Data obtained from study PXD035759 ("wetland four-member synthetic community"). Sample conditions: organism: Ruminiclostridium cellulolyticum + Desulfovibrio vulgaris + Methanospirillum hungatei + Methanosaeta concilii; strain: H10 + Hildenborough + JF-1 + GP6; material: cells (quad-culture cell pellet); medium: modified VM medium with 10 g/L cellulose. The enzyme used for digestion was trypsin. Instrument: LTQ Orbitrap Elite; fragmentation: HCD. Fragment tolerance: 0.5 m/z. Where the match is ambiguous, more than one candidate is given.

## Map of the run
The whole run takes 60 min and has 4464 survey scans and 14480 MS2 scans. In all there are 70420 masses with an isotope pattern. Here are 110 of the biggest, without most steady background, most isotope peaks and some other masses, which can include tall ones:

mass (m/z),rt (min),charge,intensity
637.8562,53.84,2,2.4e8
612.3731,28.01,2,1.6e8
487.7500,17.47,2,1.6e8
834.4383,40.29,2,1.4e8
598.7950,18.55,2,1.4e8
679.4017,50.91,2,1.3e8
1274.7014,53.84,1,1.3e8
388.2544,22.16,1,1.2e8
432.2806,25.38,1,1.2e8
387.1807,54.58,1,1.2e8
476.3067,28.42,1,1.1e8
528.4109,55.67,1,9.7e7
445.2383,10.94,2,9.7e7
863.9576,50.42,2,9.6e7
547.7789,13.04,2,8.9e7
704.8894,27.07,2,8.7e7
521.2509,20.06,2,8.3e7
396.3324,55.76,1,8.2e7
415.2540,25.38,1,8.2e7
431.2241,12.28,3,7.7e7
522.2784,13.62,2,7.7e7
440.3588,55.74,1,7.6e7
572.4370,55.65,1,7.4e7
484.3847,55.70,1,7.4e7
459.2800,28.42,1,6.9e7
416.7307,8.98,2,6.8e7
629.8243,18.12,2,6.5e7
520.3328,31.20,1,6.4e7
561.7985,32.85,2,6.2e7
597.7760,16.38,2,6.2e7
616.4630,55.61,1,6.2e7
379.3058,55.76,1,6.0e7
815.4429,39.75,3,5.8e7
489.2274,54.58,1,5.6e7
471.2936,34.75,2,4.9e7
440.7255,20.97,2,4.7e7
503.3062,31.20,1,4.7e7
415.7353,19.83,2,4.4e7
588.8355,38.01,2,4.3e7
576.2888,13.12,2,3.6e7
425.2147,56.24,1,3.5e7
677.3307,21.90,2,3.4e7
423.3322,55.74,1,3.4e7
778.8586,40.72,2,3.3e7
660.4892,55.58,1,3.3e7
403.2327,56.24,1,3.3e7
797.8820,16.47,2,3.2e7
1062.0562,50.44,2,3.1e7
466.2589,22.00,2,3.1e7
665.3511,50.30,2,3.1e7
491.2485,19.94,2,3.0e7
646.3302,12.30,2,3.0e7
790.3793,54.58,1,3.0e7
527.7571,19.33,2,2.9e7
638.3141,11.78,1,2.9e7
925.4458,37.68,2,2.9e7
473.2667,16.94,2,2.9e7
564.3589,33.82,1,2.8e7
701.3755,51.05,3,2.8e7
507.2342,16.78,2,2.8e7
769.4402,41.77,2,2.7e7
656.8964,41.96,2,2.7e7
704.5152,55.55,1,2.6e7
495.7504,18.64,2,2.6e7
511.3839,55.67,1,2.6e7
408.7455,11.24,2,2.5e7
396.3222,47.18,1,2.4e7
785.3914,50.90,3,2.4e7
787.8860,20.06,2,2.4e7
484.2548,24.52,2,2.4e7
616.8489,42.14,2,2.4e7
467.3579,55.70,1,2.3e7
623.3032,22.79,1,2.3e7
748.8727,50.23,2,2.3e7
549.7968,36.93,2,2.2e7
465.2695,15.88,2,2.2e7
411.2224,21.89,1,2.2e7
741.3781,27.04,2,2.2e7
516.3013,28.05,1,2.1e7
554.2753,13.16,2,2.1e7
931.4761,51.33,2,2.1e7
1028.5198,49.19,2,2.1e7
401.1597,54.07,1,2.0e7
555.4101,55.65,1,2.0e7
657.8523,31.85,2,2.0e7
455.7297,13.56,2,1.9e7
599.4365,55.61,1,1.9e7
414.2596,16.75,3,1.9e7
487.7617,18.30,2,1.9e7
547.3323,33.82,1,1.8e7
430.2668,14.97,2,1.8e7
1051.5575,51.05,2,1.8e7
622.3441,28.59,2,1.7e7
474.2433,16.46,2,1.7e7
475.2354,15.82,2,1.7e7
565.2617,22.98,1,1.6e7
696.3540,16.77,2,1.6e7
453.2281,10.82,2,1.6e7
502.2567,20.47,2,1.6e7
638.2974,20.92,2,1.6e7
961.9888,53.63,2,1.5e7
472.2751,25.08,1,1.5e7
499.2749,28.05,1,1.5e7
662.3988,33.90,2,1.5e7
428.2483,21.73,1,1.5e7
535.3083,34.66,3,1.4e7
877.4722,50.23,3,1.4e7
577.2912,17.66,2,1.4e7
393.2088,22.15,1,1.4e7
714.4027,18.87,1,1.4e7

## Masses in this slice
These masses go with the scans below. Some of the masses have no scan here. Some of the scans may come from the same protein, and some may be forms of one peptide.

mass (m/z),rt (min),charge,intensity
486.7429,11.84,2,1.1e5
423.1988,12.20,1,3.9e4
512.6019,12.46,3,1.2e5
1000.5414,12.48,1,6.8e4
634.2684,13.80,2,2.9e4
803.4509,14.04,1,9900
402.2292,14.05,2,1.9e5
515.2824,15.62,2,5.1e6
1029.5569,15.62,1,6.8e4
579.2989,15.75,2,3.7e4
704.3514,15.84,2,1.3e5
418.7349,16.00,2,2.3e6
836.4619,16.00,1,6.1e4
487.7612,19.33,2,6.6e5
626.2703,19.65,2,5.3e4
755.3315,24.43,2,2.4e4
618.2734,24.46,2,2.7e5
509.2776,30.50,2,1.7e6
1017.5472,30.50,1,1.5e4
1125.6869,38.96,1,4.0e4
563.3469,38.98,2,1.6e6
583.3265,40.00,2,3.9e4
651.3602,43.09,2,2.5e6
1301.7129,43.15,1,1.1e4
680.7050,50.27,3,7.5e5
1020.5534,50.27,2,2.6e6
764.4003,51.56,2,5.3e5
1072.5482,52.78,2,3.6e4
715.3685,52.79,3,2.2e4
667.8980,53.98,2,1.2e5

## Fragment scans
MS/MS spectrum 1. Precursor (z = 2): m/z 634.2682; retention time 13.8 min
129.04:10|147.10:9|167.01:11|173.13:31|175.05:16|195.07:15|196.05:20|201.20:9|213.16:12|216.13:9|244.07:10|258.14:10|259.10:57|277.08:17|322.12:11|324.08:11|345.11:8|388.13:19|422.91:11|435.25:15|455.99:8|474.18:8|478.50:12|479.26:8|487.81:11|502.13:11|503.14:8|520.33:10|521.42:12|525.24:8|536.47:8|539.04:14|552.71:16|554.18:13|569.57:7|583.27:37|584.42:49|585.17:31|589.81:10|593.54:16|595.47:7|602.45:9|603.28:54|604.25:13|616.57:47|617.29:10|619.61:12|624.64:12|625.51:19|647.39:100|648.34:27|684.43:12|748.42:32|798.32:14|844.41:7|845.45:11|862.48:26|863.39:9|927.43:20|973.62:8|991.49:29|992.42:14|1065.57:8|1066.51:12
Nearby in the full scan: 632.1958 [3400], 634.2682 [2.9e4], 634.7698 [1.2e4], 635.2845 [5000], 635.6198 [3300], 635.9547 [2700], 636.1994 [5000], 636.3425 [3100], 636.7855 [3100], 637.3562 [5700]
Match: EM[Oxidation]ENTPDLM[Oxidation]R [high, 99%]
Protein: Protein translocase subunit SecA (secA, B8I1Y5)
Marked peaks: y1 at 175.05; b2-H2O at 259.10; b2 at 277.08; y2 at 322.12; b3-H2O at 388.13; y3 at 435.25; b4-H2O at 502.13; b4 at 520.33; b5-H2O at 603.28; p-H2O++ at 625.51; y5 at 647.39; y5 isotope at 648.34; y6 at 748.42; y7-H2O at 844.41; y7-NH3 at 845.45; y7 at 862.48; y7 isotope at 863.39; y8-H2O at 973.62; y8 at 991.49; y8 isotope at 992.42; a9 at 1065.57

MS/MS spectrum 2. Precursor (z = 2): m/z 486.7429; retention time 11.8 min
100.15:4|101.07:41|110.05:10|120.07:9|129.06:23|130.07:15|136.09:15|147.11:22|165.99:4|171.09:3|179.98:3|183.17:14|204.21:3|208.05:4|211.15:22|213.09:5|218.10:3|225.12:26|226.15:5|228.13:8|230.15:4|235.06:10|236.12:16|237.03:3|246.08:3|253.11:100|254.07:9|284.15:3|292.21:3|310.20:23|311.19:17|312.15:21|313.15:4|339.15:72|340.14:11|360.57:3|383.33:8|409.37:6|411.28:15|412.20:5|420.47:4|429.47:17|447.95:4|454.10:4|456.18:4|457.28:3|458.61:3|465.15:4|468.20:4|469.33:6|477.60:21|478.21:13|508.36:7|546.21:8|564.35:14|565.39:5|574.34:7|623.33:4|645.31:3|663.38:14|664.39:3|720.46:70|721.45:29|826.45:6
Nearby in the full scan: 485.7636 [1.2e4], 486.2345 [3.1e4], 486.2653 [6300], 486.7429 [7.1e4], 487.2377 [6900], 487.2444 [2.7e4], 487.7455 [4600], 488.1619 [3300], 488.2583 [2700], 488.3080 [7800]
Match: DHPDVVYK [high, 99%]
Protein: Protein translocase subunit SecA (secA, B8I1Y5)
Marked peaks: imm H at 110.05; y1-H2O at 129.06; imm Y at 136.09; y1 at 147.11; a2 at 225.12; b2-H2O at 235.06; b2-NH3 at 236.12; b2 at 253.11; y2-H2O at 292.21; y2 at 310.20; y5++ at 312.15; y3 at 409.37; y7++ at 429.47; b4 at 465.15; p-H2O++ at 477.60; y4 at 508.36; b5-H2O at 546.21; b5 at 564.35; b5 isotope at 565.39; y5 at 623.33; b6-H2O at 645.31; b6 at 663.38; b6 isotope at 664.39; y6 at 720.46; y6 isotope at 721.45; b7 at 826.45

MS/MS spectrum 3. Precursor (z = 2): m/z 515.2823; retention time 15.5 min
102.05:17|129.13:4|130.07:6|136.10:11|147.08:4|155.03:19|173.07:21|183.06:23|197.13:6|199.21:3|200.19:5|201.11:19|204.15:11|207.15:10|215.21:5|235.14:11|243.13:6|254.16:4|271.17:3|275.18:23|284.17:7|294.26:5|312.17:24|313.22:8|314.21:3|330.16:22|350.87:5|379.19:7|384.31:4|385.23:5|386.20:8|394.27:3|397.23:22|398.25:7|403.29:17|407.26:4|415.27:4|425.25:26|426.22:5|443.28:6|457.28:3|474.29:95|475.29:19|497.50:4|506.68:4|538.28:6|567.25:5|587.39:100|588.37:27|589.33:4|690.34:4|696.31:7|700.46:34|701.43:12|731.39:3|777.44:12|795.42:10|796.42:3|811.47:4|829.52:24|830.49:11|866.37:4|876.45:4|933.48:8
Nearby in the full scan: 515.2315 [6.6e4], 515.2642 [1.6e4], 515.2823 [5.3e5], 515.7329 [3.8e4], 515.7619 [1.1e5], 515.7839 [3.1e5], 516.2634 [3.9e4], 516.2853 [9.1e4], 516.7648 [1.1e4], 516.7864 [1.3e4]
Match: EAEIIAQAGK [high, 99%]
Protein: Protein translocase subunit SecA (secA, B8I1Y5)
Marked peaks: a1 at 102.05; y1-H2O at 129.13; y1-NH3 at 130.07; y1 at 147.08; a2 at 173.07; b2-H2O at 183.06; b2 at 201.11; y2 at 204.15; y3 at 275.18; y6++ at 294.26; b3-H2O at 312.17; b3 at 330.16; y7++ at 350.87; y4-H2O at 385.23; y4-NH3 at 386.20; y4 at 403.29; b4-H2O at 425.25; b4 at 443.28; y5-NH3 at 457.28; y5 at 474.29; y5 isotope at 475.29; b5-H2O at 538.28; y6 at 587.39; y6 isotope at 588.37; y7 at 700.46; y7 isotope at 701.43; y8-H2O at 811.47; y8 at 829.52; y8 isotope at 830.49; b9-NH3 at 866.37

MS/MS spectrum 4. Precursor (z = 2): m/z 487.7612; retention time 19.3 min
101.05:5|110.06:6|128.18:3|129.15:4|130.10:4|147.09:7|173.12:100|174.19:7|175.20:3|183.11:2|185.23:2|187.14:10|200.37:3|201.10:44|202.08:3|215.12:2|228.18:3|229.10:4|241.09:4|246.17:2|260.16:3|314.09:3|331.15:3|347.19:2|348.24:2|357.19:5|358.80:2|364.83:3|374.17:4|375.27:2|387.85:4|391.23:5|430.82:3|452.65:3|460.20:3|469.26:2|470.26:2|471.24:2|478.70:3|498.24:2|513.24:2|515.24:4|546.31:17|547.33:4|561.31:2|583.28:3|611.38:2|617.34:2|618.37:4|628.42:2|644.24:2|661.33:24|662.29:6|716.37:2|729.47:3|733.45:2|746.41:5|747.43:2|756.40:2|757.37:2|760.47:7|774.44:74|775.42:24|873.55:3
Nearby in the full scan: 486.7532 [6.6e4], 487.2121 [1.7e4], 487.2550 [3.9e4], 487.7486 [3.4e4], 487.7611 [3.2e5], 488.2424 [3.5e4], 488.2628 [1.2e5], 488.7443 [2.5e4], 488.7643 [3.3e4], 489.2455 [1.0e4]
Match: TVLDGDNLK [high, 99%]
Protein: Protein translocase subunit SecA (secA, B8I1Y5)
Marked peaks: y1-H2O at 129.15; y1-NH3 at 130.10; y1 at 147.09; a2 at 173.12; b2-H2O at 183.11; b2 at 201.10; y2 at 260.16; y6++ at 331.15; y3-NH3 at 357.19; y3 at 374.17; y5 at 546.31; y5 isotope at 547.33; b6-H2O at 583.28; y6-NH3 at 644.24; y6 at 661.33; y6 isotope at 662.29; y7-H2O at 756.40; y7 at 774.44; y7 isotope at 775.42; y8 at 873.55

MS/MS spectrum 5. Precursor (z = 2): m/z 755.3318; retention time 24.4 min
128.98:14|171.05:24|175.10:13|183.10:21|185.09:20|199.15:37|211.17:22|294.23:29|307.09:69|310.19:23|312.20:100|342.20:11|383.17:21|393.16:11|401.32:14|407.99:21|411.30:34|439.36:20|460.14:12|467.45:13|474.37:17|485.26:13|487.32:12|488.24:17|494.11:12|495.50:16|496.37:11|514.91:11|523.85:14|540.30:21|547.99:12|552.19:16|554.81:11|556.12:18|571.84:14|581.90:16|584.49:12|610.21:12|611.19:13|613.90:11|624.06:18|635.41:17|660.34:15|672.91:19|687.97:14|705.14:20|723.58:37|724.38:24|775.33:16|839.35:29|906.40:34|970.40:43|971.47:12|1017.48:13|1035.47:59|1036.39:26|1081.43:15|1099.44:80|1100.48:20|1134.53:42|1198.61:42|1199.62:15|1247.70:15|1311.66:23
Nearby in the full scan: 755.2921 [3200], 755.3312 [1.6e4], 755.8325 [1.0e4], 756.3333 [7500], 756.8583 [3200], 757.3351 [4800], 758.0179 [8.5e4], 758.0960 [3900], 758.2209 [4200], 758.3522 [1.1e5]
Match: TPLVEMDGDEM[Oxidation]TR [high, 99%]
Protein: Isocitrate dehydrogenase [NADP] (Ccel_2576, B8I6R2)
Marked peaks: a2 at 171.05; y1 at 175.10; b2 at 199.15; b3-H2O at 294.23; b3 at 312.20; b4 at 411.30; b5 at 540.30; y4 at 552.19; y12++ at 705.14; y7 at 839.35; y8 at 970.40; y8 isotope at 971.47; y9-H2O at 1081.43; y9 at 1099.44; y9 isotope at 1100.48; y10 at 1198.61; y10 isotope at 1199.62; y11 at 1311.66

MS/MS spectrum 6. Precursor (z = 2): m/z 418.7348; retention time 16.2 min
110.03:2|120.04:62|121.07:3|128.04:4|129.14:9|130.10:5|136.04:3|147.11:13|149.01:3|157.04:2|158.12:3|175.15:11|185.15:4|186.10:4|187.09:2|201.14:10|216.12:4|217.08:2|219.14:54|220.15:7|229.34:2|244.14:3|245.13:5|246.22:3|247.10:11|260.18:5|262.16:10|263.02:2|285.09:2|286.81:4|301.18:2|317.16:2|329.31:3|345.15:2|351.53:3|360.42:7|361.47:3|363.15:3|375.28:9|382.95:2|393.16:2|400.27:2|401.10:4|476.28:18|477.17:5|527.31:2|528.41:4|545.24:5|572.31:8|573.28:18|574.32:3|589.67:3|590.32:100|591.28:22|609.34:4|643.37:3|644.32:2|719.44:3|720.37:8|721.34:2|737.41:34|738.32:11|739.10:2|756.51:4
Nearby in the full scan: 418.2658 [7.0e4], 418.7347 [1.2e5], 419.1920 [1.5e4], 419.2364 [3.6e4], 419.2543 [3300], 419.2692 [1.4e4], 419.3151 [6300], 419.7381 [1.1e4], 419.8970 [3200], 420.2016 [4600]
Match: VFNTLSR [high, 99%]
Protein: Cysteine--tRNA ligase (cysS, B8I157)
Marked peaks: imm F at 120.04; y1-NH3 at 158.12; y1 at 175.15; a2 at 219.14; y2-H2O at 244.14; y2-NH3 at 245.13; b2 at 247.10; y2 at 262.16; y3 at 375.28; y4 at 476.28; y4 isotope at 477.17; y5-H2O at 572.31; y5-NH3 at 573.28; y5-NH3 isotope at 574.32; y5 at 590.32; y5 isotope at 591.28; y6-H2O at 719.44; y6-NH3 at 720.37; y6-NH3 isotope at 721.34; y6 at 737.41; y6 isotope at 738.32

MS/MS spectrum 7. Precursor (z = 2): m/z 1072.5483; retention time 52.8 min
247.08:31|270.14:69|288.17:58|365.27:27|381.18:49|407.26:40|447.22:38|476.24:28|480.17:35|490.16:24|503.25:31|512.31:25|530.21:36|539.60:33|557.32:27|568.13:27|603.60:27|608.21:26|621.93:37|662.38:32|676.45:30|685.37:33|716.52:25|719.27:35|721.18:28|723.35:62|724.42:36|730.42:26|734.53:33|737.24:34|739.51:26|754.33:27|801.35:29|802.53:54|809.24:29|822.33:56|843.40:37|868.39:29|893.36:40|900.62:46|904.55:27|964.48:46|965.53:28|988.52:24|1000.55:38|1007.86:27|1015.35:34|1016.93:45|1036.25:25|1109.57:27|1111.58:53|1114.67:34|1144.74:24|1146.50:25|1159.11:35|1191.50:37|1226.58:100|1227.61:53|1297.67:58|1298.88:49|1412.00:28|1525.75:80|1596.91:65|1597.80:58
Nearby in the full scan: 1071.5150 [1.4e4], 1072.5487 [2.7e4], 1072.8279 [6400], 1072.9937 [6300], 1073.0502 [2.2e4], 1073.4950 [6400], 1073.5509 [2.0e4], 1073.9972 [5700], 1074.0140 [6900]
Match: TSVFLADLADFAAVNEVYAK [high, 99%]
Protein: Endoribonuclease, L-PSP family (DVU_2203, Q729Z4, Nitratidesulfovibrio vulgaris)
Marked peaks: b3-H2O at 270.14; b3 at 288.17; y3 at 381.18; a4 at 407.26; y4 at 480.17; b5-H2O at 530.21; y6 at 723.35; y6 isotope at 724.42; y14-H2O++ at 754.33; y7 at 822.33; y8 at 893.36; y9 at 964.48; y9 isotope at 965.53; y10 at 1111.58; y11 at 1226.58; y11 isotope at 1227.61; y12 at 1297.67; y14 at 1525.75; y15 at 1596.91; y15 isotope at 1597.80

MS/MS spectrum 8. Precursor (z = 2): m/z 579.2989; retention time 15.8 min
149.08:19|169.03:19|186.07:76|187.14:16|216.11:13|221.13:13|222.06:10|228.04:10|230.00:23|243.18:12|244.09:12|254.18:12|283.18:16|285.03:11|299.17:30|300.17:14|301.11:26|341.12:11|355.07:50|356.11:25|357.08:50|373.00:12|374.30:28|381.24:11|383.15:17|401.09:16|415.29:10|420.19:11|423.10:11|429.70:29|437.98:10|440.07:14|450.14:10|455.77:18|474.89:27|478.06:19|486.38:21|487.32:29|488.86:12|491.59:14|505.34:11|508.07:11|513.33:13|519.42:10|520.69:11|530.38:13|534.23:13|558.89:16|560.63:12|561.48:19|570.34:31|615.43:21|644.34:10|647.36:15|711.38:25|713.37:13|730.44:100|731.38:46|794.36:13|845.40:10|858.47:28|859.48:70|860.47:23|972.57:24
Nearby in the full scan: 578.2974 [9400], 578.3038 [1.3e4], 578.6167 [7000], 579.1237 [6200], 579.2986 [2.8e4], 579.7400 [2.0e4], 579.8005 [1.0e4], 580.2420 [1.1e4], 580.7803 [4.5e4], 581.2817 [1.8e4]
Match: ANLEDQIAGAR [fairly high, 95%]
Protein: Cysteine--tRNA ligase (cysS, B8I157)
Marked peaks: b2-NH3 at 169.03; b2 at 186.07; b3 at 299.17; y4 at 374.30; y5 at 487.32; p-H2O++ at 570.34; y6 at 615.43; y7-NH3 at 713.37; y7 at 730.44; y7 isotope at 731.38; y8 at 859.48; y8 isotope at 860.47; y9 at 972.57

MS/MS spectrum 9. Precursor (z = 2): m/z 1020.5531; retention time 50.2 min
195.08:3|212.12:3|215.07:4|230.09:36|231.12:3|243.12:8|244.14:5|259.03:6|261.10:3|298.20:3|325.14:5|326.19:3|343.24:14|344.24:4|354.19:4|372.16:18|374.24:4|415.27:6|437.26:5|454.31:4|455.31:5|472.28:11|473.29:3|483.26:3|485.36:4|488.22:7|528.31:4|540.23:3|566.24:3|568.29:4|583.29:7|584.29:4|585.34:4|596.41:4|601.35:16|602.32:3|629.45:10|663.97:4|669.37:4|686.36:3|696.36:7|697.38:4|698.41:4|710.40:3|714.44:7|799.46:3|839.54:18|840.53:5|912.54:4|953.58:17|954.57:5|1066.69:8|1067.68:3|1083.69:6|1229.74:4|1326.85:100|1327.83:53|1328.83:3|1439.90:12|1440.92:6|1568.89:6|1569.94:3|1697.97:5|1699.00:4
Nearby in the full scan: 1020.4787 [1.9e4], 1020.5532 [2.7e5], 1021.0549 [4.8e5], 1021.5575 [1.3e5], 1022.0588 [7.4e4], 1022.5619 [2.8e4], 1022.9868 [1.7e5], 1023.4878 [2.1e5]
Match: TQIEELPYINPITLGNPK [high, 99%]
Protein: Aminotransferase class-III (Ccel_3259, B8I0Z2)
Marked peaks: b2-H2O at 212.12; b2 at 230.09; b3-H2O at 325.14; b3 at 343.24; y4 at 415.27; b4-H2O at 454.31; b4-NH3 at 455.31; b4 at 472.28; b4 isotope at 473.29; y5 at 528.31; b5-H2O at 583.29; b5 at 601.35; b5 isotope at 602.32; y6 at 629.45; y12++ at 663.97; a6 at 686.36; b6-H2O at 696.36; b6 at 714.44; y8 at 839.54; y8 isotope at 840.53; y9 at 953.58; y9 isotope at 954.57; y10 at 1066.69; y10 isotope at 1067.68; y11 at 1229.74; y12 at 1326.85; y12 isotope at 1327.83; y13 at 1439.90; y13 isotope at 1440.92; y14 at 1568.89; y14 isotope at 1569.94; y15 at 1697.97; y15 isotope at 1699.00

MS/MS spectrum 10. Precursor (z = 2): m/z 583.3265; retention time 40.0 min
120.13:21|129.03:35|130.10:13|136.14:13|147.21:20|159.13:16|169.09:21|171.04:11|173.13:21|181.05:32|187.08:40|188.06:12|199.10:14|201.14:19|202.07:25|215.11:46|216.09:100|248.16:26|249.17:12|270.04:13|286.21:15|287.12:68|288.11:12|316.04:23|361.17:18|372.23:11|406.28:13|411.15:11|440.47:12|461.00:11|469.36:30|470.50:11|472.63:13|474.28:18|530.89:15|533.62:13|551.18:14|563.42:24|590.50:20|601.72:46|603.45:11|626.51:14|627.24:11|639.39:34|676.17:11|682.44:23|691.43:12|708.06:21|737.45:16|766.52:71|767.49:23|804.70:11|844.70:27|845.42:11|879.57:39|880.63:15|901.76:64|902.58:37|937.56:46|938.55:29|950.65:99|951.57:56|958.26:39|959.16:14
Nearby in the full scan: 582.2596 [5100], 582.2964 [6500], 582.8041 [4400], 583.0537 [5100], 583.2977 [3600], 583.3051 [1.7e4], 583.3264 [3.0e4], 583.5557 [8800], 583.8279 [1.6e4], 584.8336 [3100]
Match: SQAIYELLTK [high, 99%]
Protein: Cysteine--tRNA ligase (cysS, B8I157)
Marked peaks: imm Y at 136.14; y1 at 147.21; b2-NH3 at 199.10; b2 at 216.09; y2 at 248.16; b3 at 287.12; y3 at 361.17; a4 at 372.23; y7++ at 440.47; y4 at 474.28; b5 at 563.42; y5 at 603.45; y6 at 766.52; y6 isotope at 767.49; y7 at 879.57; y7 isotope at 880.63; y8 at 950.65; y8 isotope at 951.57

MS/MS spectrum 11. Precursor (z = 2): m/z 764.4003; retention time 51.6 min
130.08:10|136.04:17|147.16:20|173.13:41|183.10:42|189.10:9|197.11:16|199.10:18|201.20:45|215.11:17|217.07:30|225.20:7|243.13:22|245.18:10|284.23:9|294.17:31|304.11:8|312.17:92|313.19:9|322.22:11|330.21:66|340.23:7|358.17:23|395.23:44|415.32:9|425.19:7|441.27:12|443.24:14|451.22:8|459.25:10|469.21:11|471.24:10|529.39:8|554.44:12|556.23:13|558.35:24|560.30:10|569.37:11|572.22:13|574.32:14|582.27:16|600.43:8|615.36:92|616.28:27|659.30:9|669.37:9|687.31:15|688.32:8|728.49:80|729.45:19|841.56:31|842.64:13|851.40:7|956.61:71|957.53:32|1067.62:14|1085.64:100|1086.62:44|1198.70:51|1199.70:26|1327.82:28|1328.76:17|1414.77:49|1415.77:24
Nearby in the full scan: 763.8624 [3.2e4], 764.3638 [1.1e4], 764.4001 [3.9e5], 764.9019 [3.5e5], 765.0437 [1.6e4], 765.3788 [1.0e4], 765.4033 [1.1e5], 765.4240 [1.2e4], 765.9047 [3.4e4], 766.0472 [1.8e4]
Match: ISELEDIIGYTFK [high, 99%]
Protein: Ribonuclease 3 (rnc, B8I7R0)
Marked peaks: y1-NH3 at 130.08; imm Y at 136.04; y1 at 147.16; a2 at 173.13; b2-H2O at 183.10; b2 at 201.20; y2 at 294.17; b3-H2O at 312.17; b3 at 330.21; y3 at 395.23; a4 at 415.32; b4-H2O at 425.19; b4 at 443.24; b5-H2O at 554.44; y4 at 558.35; b5 at 572.22; y5 at 615.36; y5 isotope at 616.28; b6-H2O at 669.37; b6 at 687.31; b6 isotope at 688.32; y6 at 728.49; y6 isotope at 729.45; y7 at 841.56; y7 isotope at 842.64; y8 at 956.61; y8 isotope at 957.53; y9-H2O at 1067.62; y9 at 1085.64; y9 isotope at 1086.62; y10 at 1198.70; y10 isotope at 1199.70; y11 at 1327.82; y11 isotope at 1328.76; y12 at 1414.77; y12 isotope at 1415.77

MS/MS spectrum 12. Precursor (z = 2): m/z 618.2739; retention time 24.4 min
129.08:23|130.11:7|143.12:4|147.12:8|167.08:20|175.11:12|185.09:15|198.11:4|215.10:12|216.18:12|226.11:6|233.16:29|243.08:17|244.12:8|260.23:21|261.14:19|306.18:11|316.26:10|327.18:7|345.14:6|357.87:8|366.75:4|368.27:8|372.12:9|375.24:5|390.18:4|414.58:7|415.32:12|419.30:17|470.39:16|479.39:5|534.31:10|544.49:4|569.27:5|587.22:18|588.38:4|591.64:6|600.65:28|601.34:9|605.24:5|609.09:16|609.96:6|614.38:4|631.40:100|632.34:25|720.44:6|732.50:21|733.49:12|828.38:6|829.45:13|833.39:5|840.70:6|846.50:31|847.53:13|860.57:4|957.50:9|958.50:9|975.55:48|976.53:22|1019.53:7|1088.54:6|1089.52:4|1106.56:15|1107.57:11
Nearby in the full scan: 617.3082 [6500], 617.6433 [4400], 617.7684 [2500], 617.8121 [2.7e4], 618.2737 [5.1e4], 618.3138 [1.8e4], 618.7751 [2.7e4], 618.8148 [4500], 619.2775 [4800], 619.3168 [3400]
Match: EMENTPDLMR [high, 99%]
Protein: Protein translocase subunit SecA (secA, B8I1Y5)
Marked peaks: y1 at 175.11; a2 at 233.16; b2-H2O at 243.08; b2 at 261.14; y2 at 306.18; y5++ at 316.26; y6-H2O++ at 357.87; y6++ at 366.75; b3-H2O at 372.12; b3 at 390.18; y3 at 419.30; y4 at 534.31; b5-H2O at 587.22; b5 at 605.24; y5-NH3 at 614.38; y5 at 631.40; y5 isotope at 632.34; y6 at 732.50; y6 isotope at 733.49; y7-H2O at 828.38; y7-NH3 at 829.45; y7 at 846.50; y7 isotope at 847.53; y8-H2O at 957.50; y8-NH3 at 958.50; y8 at 975.55; y8 isotope at 976.53; y9-H2O at 1088.54; y9 at 1106.56; y9 isotope at 1107.57

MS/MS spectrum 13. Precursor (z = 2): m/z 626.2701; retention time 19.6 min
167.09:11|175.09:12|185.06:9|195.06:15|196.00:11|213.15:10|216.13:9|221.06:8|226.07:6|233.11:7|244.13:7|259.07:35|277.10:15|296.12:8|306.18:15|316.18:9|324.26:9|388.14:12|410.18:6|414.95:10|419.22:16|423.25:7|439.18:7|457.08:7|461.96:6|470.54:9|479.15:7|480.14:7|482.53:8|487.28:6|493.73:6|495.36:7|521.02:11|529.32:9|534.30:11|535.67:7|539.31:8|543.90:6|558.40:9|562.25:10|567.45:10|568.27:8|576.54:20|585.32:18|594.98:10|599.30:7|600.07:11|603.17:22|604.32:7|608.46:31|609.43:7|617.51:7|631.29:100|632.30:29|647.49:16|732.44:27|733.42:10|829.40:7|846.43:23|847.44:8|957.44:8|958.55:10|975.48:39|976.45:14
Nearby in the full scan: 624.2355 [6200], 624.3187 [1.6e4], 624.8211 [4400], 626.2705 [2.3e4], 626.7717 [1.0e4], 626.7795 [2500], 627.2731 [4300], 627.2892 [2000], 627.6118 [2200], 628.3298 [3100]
Against scan 1, this peptide measures about 16.00 Da lighter. Recurring here: scan 1's b2 and y1. Moved by the same mass: that scan's y2 to 306.18, y3 to 419.22, y5 to 631.29, y6 to 732.44, y7 to 846.43.
Match: EM[Oxidation]ENTPDLMR [high, 99%]
Protein: Protein translocase subunit SecA (secA, B8I1Y5)
Marked peaks: y1 at 175.09; b2-H2O at 259.07; b2 at 277.10; y2 at 306.18; y5++ at 316.18; b3-H2O at 388.14; y3 at 419.22; y4 at 534.30; b5-H2O at 603.17; p-H2O++ at 617.51; y5 at 631.29; y5 isotope at 632.30; y6 at 732.44; y6 isotope at 733.42; y7-NH3 at 829.40; y7 at 846.43; y7 isotope at 847.44; y8-H2O at 957.44; y8 at 975.48; y8 isotope at 976.45

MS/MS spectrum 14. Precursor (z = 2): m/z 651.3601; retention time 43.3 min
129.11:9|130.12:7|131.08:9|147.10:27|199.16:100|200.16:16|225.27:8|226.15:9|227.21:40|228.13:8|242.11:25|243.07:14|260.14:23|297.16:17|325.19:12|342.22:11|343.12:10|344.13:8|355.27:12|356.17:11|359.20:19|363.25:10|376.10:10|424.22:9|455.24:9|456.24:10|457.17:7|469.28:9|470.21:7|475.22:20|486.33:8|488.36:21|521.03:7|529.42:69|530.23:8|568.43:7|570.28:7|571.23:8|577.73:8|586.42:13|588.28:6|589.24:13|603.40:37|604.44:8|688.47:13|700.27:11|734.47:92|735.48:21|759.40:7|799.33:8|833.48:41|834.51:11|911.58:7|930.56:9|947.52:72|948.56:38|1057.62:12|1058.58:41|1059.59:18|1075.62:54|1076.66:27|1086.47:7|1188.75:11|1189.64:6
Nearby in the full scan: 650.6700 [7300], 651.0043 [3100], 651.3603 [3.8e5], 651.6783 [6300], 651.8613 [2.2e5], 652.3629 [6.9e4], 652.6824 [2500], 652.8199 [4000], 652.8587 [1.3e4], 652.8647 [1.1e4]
Match: ILQNVMDEVIK [high, 99%]
Protein: Glutamate dehydrogenase (Ccel_2430, B8I5M4)
Marked peaks: y1-H2O at 129.11; y1 at 147.10; a2 at 199.16; b2 at 227.21; y2 at 260.14; y3-NH3 at 342.22; b3 at 355.27; y3 at 359.20; b4 at 469.28; y4 at 488.36; y9-H2O++ at 529.42; b5 at 568.43; y5 at 603.40; y5 isotope at 604.44; y6 at 734.47; y6 isotope at 735.48; y7 at 833.48; y7 isotope at 834.51; y8 at 947.52; y8 isotope at 948.56; y9-NH3 at 1058.58; y9-NH3 isotope at 1059.59; y9 at 1075.62; y9 isotope at 1076.66; y10 at 1188.75; y10 isotope at 1189.64

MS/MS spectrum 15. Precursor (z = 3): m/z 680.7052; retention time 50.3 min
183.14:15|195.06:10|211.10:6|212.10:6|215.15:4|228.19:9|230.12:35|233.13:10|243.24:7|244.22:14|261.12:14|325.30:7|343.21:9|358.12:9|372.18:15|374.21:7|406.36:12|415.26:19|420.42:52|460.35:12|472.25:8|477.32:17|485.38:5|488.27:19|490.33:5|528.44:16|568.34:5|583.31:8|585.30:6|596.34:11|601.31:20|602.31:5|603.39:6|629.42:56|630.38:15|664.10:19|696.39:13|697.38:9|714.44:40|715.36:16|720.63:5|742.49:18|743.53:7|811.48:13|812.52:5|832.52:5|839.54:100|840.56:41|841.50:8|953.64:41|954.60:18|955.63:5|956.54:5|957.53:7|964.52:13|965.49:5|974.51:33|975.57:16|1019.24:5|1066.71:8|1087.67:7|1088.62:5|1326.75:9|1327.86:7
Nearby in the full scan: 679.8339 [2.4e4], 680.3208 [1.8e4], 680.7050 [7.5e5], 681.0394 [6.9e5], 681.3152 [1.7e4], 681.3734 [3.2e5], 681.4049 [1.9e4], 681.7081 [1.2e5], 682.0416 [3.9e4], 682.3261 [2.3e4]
Same neutral mass as scan 9, at another charge and at about the same time. Recurring here: scan 9's y4, y5, y6, y8, y9, y10, y12 and y12++.
Match: TQIEELPYINPITLGNPK [high, 99%]
Protein: Aminotransferase class-III (Ccel_3259, B8I0Z2)
Marked peaks: b2 at 230.12; y2 at 244.22; b3-H2O at 325.30; b3 at 343.21; y3 at 358.12; b7++ at 406.36; y4 at 415.26; y8++ at 420.42; b4 at 472.25; y9++ at 477.32; y5 at 528.44; b5-H2O at 583.31; b5 at 601.31; b5 isotope at 602.31; y6 at 629.42; y6 isotope at 630.38; y12++ at 664.10; b6-H2O at 696.39; b6 at 714.44; b6 isotope at 715.36; y13++ at 720.63; y7 at 742.49; y7 isotope at 743.53; b7 at 811.48; b7 isotope at 812.52; y8 at 839.54; y8 isotope at 840.56; y9 at 953.64; y9 isotope at 954.60; b8-NH3 at 957.53; b8 at 974.51; b8 isotope at 975.57; y10 at 1066.71; b9 at 1087.67; b9 isotope at 1088.62; y12 at 1326.75; y12 isotope at 1327.86

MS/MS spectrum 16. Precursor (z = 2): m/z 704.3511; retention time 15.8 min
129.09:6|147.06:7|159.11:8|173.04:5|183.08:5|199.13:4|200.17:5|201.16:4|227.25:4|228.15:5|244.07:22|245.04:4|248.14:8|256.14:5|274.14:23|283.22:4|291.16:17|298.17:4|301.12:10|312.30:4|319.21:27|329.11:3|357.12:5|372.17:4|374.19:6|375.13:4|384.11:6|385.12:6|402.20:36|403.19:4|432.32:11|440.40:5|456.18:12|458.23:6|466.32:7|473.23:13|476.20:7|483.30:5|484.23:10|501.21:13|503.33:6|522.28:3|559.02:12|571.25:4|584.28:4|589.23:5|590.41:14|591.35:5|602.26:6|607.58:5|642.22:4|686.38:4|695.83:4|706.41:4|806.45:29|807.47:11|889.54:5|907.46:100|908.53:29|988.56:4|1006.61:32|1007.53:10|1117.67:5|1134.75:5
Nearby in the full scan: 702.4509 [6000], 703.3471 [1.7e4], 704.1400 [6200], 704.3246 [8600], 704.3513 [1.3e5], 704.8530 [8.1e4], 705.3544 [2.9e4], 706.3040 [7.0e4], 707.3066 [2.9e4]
Match: TGDQVTTDSAIATK [high, 99%]
Protein: Isocitrate dehydrogenase [NADP] (Ccel_2576, B8I6R2)
Marked peaks: y1-H2O at 129.09; y1 at 147.06; b2 at 159.11; y2 at 248.14; b3-H2O at 256.14; b3 at 274.14; y3-H2O at 301.12; y3 at 319.21; a4 at 374.19; b4-H2O at 384.11; b4-NH3 at 385.12; b4 at 402.20; b4 isotope at 403.19; y4 at 432.32; a5 at 473.23; b5-H2O at 483.30; b5-NH3 at 484.23; b5 at 501.21; y5 at 503.33; y11-H2O++ at 559.02; b6-H2O at 584.28; y6 at 590.41; y6 isotope at 591.35; b6 at 602.26; b7-NH3 at 686.38; y8 at 806.45; y8 isotope at 807.47; y9-H2O at 889.54; y9 at 907.46; y9 isotope at 908.53; y10-H2O at 988.56; y10 at 1006.61; y10 isotope at 1007.53; y11-NH3 at 1117.67; y11 at 1134.75

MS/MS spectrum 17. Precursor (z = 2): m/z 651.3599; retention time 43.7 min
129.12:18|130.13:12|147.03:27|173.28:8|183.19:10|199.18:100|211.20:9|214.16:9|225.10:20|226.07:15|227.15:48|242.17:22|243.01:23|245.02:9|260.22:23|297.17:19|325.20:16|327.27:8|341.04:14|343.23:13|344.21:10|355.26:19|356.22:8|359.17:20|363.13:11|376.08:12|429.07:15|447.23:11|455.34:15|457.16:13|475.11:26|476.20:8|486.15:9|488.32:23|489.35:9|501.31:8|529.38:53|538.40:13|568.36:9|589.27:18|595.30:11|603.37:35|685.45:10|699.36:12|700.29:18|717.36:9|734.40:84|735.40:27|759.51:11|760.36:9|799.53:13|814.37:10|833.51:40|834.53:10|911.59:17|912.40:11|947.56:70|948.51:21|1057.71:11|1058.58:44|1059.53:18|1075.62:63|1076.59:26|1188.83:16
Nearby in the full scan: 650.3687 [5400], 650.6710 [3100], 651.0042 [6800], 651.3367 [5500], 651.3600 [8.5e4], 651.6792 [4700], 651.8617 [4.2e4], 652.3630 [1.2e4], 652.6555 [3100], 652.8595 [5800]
Same precursor as scan 14 and at about the same time. Recurring here: scan 14's y1, y2, y4, y5, y6, y7, y8 and y9.
Match: ILQNVMDEVIK [high, 99%]
Protein: Glutamate dehydrogenase (Ccel_2430, B8I5M4)
Marked peaks: y1-H2O at 129.12; y1 at 147.03; a2 at 199.18; b2 at 227.15; y2-H2O at 242.17; y2 at 260.22; a3 at 327.27; b3 at 355.26; y4 at 488.32; y4 isotope at 489.35; y9-H2O++ at 529.38; y9++ at 538.40; b5 at 568.36; y5 at 603.37; b6 at 699.36; y6-NH3 at 717.36; y6 at 734.40; y6 isotope at 735.40; b7 at 814.37; y7 at 833.51; y7 isotope at 834.53; y8 at 947.56; y8 isotope at 948.51; y9-NH3 at 1058.58; y9-NH3 isotope at 1059.53; y9 at 1075.62; y9 isotope at 1076.59

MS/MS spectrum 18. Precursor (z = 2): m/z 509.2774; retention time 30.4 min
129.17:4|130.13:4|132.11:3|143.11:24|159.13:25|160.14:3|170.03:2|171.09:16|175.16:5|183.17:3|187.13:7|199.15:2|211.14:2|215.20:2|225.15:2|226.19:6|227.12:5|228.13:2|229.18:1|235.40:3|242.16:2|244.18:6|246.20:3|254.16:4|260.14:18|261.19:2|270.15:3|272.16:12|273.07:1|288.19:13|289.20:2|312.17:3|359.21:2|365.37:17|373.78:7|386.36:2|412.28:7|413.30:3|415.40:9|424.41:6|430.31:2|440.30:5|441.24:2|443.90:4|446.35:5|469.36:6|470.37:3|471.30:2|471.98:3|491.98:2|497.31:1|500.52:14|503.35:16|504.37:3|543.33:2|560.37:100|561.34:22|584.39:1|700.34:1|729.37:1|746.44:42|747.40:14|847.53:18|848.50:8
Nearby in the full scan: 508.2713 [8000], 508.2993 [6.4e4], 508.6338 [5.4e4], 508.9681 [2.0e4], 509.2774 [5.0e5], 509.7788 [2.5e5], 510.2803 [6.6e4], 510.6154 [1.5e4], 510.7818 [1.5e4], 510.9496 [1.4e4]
Match: GLTWGGSLAR [high, 99%]
Protein: Glutamate dehydrogenase (Ccel_2430, B8I5M4)
Marked peaks: a2 at 143.11; imm W at 159.13; b2 at 171.09; y1 at 175.16; a3 at 244.18; y2 at 246.20; b3-H2O at 254.16; b3 at 272.16; y3 at 359.21; y7++ at 373.78; y8-H2O++ at 415.40; y8++ at 424.41; b4-H2O at 440.30; b4-H2O isotope at 441.24; y4 at 446.35; b5-H2O at 497.31; p-H2O++ at 500.52; y5 at 503.35; y5 isotope at 504.37; y6 at 560.37; y6 isotope at 561.34; y7 at 746.44; y7 isotope at 747.40; y8 at 847.53; y8 isotope at 848.50

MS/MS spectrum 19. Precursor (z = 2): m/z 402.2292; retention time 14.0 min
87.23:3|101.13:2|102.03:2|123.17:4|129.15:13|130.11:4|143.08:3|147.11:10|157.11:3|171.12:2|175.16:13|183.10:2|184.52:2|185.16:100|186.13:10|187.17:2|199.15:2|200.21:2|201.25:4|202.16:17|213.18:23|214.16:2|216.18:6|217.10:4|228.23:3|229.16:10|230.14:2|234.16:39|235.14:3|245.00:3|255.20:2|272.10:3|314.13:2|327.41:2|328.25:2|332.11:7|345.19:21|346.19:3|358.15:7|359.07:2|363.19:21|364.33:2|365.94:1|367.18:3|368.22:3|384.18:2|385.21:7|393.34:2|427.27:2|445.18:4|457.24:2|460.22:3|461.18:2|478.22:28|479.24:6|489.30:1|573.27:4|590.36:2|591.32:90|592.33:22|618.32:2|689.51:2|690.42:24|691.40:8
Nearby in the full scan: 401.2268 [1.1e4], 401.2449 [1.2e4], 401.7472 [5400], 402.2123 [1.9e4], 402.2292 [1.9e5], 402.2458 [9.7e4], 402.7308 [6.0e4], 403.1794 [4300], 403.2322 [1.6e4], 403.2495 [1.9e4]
Match: LVIDESK [high, 99%]
Protein: Flagellar hook-associated protein 2 (Ccel_0105, B8I4D9)
Marked peaks: y1-H2O at 129.15; y1 at 147.11; a2 at 185.16; b2 at 213.18; y2-H2O at 216.18; y2 at 234.16; y3-H2O at 345.19; y3 at 363.19; y3 isotope at 364.33; y4-H2O at 460.22; y4 at 478.22; y4 isotope at 479.24; y5-H2O at 573.27; y5 at 591.32; y5 isotope at 592.33; y6 at 690.42; y6 isotope at 691.40

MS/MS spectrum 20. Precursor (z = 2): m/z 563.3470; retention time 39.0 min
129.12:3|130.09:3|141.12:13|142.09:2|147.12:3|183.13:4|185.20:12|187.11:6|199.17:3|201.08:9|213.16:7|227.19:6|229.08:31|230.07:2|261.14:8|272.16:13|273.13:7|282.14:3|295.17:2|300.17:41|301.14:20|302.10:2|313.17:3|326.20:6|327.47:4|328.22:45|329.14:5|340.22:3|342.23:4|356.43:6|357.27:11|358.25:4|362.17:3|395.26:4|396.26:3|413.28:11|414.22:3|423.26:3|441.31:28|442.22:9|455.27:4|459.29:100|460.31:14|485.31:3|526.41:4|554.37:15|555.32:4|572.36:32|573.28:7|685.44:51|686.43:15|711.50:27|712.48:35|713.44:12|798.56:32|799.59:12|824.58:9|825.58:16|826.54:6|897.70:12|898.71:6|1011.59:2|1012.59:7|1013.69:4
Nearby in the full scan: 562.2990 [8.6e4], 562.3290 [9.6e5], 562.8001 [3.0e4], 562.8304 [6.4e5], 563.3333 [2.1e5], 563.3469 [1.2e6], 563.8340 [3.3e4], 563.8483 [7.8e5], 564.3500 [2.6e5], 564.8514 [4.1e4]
Match: LDVILIPTNK [high, 99%]
Protein: Protein translocase subunit SecA (secA, B8I1Y5)
Marked peaks: y1-H2O at 129.12; y1 at 147.12; a2 at 201.08; b2 at 229.08; y2 at 261.14; a3 at 300.17; b3 at 328.22; y3 at 362.17; a4 at 413.28; b4-H2O at 423.26; b4 at 441.31; y4 at 459.29; y4 isotope at 460.31; a5 at 526.41; y5 at 572.36; y5 isotope at 573.28; y6 at 685.44; y6 isotope at 686.43; y7 at 798.56; y7 isotope at 799.59; y8 at 897.70; y8 isotope at 898.71; y9 at 1012.59; y9 isotope at 1013.69

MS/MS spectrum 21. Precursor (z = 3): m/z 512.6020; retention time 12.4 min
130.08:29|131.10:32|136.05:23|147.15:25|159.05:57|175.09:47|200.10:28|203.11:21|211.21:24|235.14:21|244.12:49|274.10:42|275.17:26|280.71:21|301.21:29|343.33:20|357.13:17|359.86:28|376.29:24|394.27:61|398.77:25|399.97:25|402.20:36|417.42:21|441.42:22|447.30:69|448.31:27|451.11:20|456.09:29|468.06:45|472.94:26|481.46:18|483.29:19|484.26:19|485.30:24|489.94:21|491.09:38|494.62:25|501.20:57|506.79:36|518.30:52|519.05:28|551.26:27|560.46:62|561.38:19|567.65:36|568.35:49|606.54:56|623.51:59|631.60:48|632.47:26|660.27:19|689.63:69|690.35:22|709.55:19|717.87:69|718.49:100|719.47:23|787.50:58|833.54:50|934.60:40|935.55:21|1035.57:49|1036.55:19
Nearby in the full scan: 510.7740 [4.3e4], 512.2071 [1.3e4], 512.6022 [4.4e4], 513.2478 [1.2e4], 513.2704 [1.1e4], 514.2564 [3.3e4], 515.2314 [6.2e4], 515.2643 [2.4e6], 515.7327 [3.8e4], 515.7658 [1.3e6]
Relative to scan 16, the neutral mass is about 128.10 Da heavier. Recurring here: scan 16's b2, b3, b4, b5 and y1. Moved by the same mass: that scan's y2 to 376.29 (y3 here), y3 to 447.30 (y4 here), y4 to 560.46 (y5 here), y6 to 718.49 (y7 here), y8 to 934.60 (y9 here).
Match: TGDQVTTDSAIATKK [high, 99%]
Protein: Isocitrate dehydrogenase [NADP] (Ccel_2576, B8I6R2)
Marked peaks: y1-NH3 at 130.08; a2 at 131.10; y1 at 147.15; b2 at 159.05; b3 at 274.10; y5++ at 280.71; b7-H2O++ at 343.33; y7++ at 359.86; y3 at 376.29; b4 at 402.20; y8++ at 417.42; y4 at 447.30; y4 isotope at 448.31; y9++ at 468.06; b5-H2O at 483.29; b5-NH3 at 484.26; b5 at 501.20; p-H2O+++ at 506.79; y10++ at 518.30; y5 at 560.46; y5 isotope at 561.38; y11++ at 567.65; b13++ or y6 at 631.60; y13++ at 689.63; y14++ at 717.87; y7 at 718.49; y7 isotope at 719.47; y8 at 833.54; y9 at 934.60; y9 isotope at 935.55; y10 at 1035.57; y10 isotope at 1036.55

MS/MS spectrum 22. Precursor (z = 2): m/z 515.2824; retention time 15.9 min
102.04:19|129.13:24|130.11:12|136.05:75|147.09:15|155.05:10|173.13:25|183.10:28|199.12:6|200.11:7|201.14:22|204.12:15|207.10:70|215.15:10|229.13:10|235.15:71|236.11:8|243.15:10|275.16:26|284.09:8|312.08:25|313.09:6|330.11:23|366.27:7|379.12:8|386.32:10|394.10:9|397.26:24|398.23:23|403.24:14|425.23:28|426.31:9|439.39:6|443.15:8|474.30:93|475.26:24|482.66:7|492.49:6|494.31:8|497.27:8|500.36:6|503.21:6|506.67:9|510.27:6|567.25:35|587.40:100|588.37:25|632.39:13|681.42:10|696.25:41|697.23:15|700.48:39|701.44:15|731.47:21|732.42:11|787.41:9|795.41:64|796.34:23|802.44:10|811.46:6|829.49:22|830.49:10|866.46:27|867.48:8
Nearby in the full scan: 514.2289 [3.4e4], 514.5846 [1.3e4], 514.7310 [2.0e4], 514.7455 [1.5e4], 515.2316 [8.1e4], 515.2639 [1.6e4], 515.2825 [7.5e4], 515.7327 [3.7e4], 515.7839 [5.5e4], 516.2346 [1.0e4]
The same precursor as scan 3 and at about the same time. Recurring here: that scan's y1, y2, y3, y4, y5, y6, y7 and y8.
Match: EAEIIAQAGK [high, 99%]
Protein: Protein translocase subunit SecA (secA, B8I1Y5)
Marked peaks: a1 at 102.04; y1-H2O at 129.13; y1 at 147.09; a2 at 173.13; b2-H2O at 183.10; b2 at 201.14; y2 at 204.12; y3 at 275.16; b3-H2O at 312.08; b3 at 330.11; y4 at 403.24; b4-H2O at 425.23; b4-H2O isotope at 426.31; b4 at 443.15; y5 at 474.30; y5 isotope at 475.26; y6 at 587.40; y6 isotope at 588.37; y7 at 700.48; y7 isotope at 701.44; y8-H2O at 811.46; y8 at 829.49; y8 isotope at 830.49; b9-NH3 at 866.46; b9-NH3 isotope at 867.48

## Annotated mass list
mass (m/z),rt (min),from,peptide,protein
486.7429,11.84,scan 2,DHPDVVYK,secA
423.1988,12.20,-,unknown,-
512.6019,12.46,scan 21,TGDQVTTDSAIATKK,Isocitrate dehydrogenase [NADP] (B8I6R2)
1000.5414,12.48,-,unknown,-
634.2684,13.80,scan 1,EM[Oxidation]ENTPDLM[Oxidation]R,secA
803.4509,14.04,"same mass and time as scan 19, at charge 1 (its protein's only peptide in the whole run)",LVIDESK,Flagellar hook-associated protein 2 (B8I4D9) (rests on one peptide)
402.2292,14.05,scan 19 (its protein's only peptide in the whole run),LVIDESK,Flagellar hook-associated protein 2 (B8I4D9) (rests on one peptide)
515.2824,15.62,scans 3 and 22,EAEIIAQAGK,secA
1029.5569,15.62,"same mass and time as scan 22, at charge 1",EAEIIAQAGK,secA
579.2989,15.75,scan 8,ANLEDQIAGAR,cysS
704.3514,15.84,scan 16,TGDQVTTDSAIATK,Isocitrate dehydrogenase [NADP] (B8I6R2)
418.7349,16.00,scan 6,VFNTLSR,cysS
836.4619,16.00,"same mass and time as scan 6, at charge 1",VFNTLSR,cysS
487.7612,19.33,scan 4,TVLDGDNLK,secA
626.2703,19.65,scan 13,EM[Oxidation]ENTPDLMR,secA
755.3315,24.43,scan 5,TPLVEMDGDEM[Oxidation]TR,Isocitrate dehydrogenase [NADP] (B8I6R2)
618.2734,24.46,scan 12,EMENTPDLMR,secA
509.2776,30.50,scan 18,GLTWGGSLAR,Glutamate dehydrogenase (B8I5M4)
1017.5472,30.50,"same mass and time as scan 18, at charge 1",GLTWGGSLAR,Glutamate dehydrogenase (B8I5M4)
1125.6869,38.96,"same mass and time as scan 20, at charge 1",LDVILIPTNK,secA
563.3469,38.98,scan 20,LDVILIPTNK,secA
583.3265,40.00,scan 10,SQAIYELLTK,cysS
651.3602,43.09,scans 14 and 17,ILQNVMDEVIK,Glutamate dehydrogenase (B8I5M4)
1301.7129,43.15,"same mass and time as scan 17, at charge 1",ILQNVMDEVIK,Glutamate dehydrogenase (B8I5M4)
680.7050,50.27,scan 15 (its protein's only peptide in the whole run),TQIEELPYINPITLGNPK,Aminotransferase class-III (B8I0Z2) (rests on one peptide)
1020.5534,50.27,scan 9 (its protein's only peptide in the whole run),TQIEELPYINPITLGNPK,Aminotransferase class-III (B8I0Z2) (rests on one peptide)
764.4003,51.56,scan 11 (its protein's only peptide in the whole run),ISELEDIIGYTFK,rnc (rests on one peptide)
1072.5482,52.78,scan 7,TSVFLADLADFAAVNEVYAK,"Endoribonuclease, L-PSP family (Q729Z4)"
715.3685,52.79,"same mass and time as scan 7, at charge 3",TSVFLADLADFAAVNEVYAK,"Endoribonuclease, L-PSP family (Q729Z4)"
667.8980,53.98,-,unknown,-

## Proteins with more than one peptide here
- Scans 1, 2, 3, 4, 12, 13, 20 and 22: 5 peptides of Protein translocase subunit SecA (secA, B8I1Y5). These scans cover residues 405-414, 420-427, 485-494, 691-699 and 777-786 of its 912 residues.
- Scans 5, 16 and 21: 3 peptides of Isocitrate dehydrogenase [NADP] (Ccel_2576, B8I6R2). These scans cover residues 8-20 and 52-66 of its 402 residues.
- Scans 6, 8 and 10: 3 peptides of Cysteine--tRNA ligase (cysS, B8I157). These scans cover residues 3-9, 166-176 and 382-391 of its 461 residues.
- Scans 14, 17 and 18: 2 peptides of Glutamate dehydrogenase (Ccel_2430, B8I5M4). These scans cover residues 3-13 and 195-204 of its 445 residues.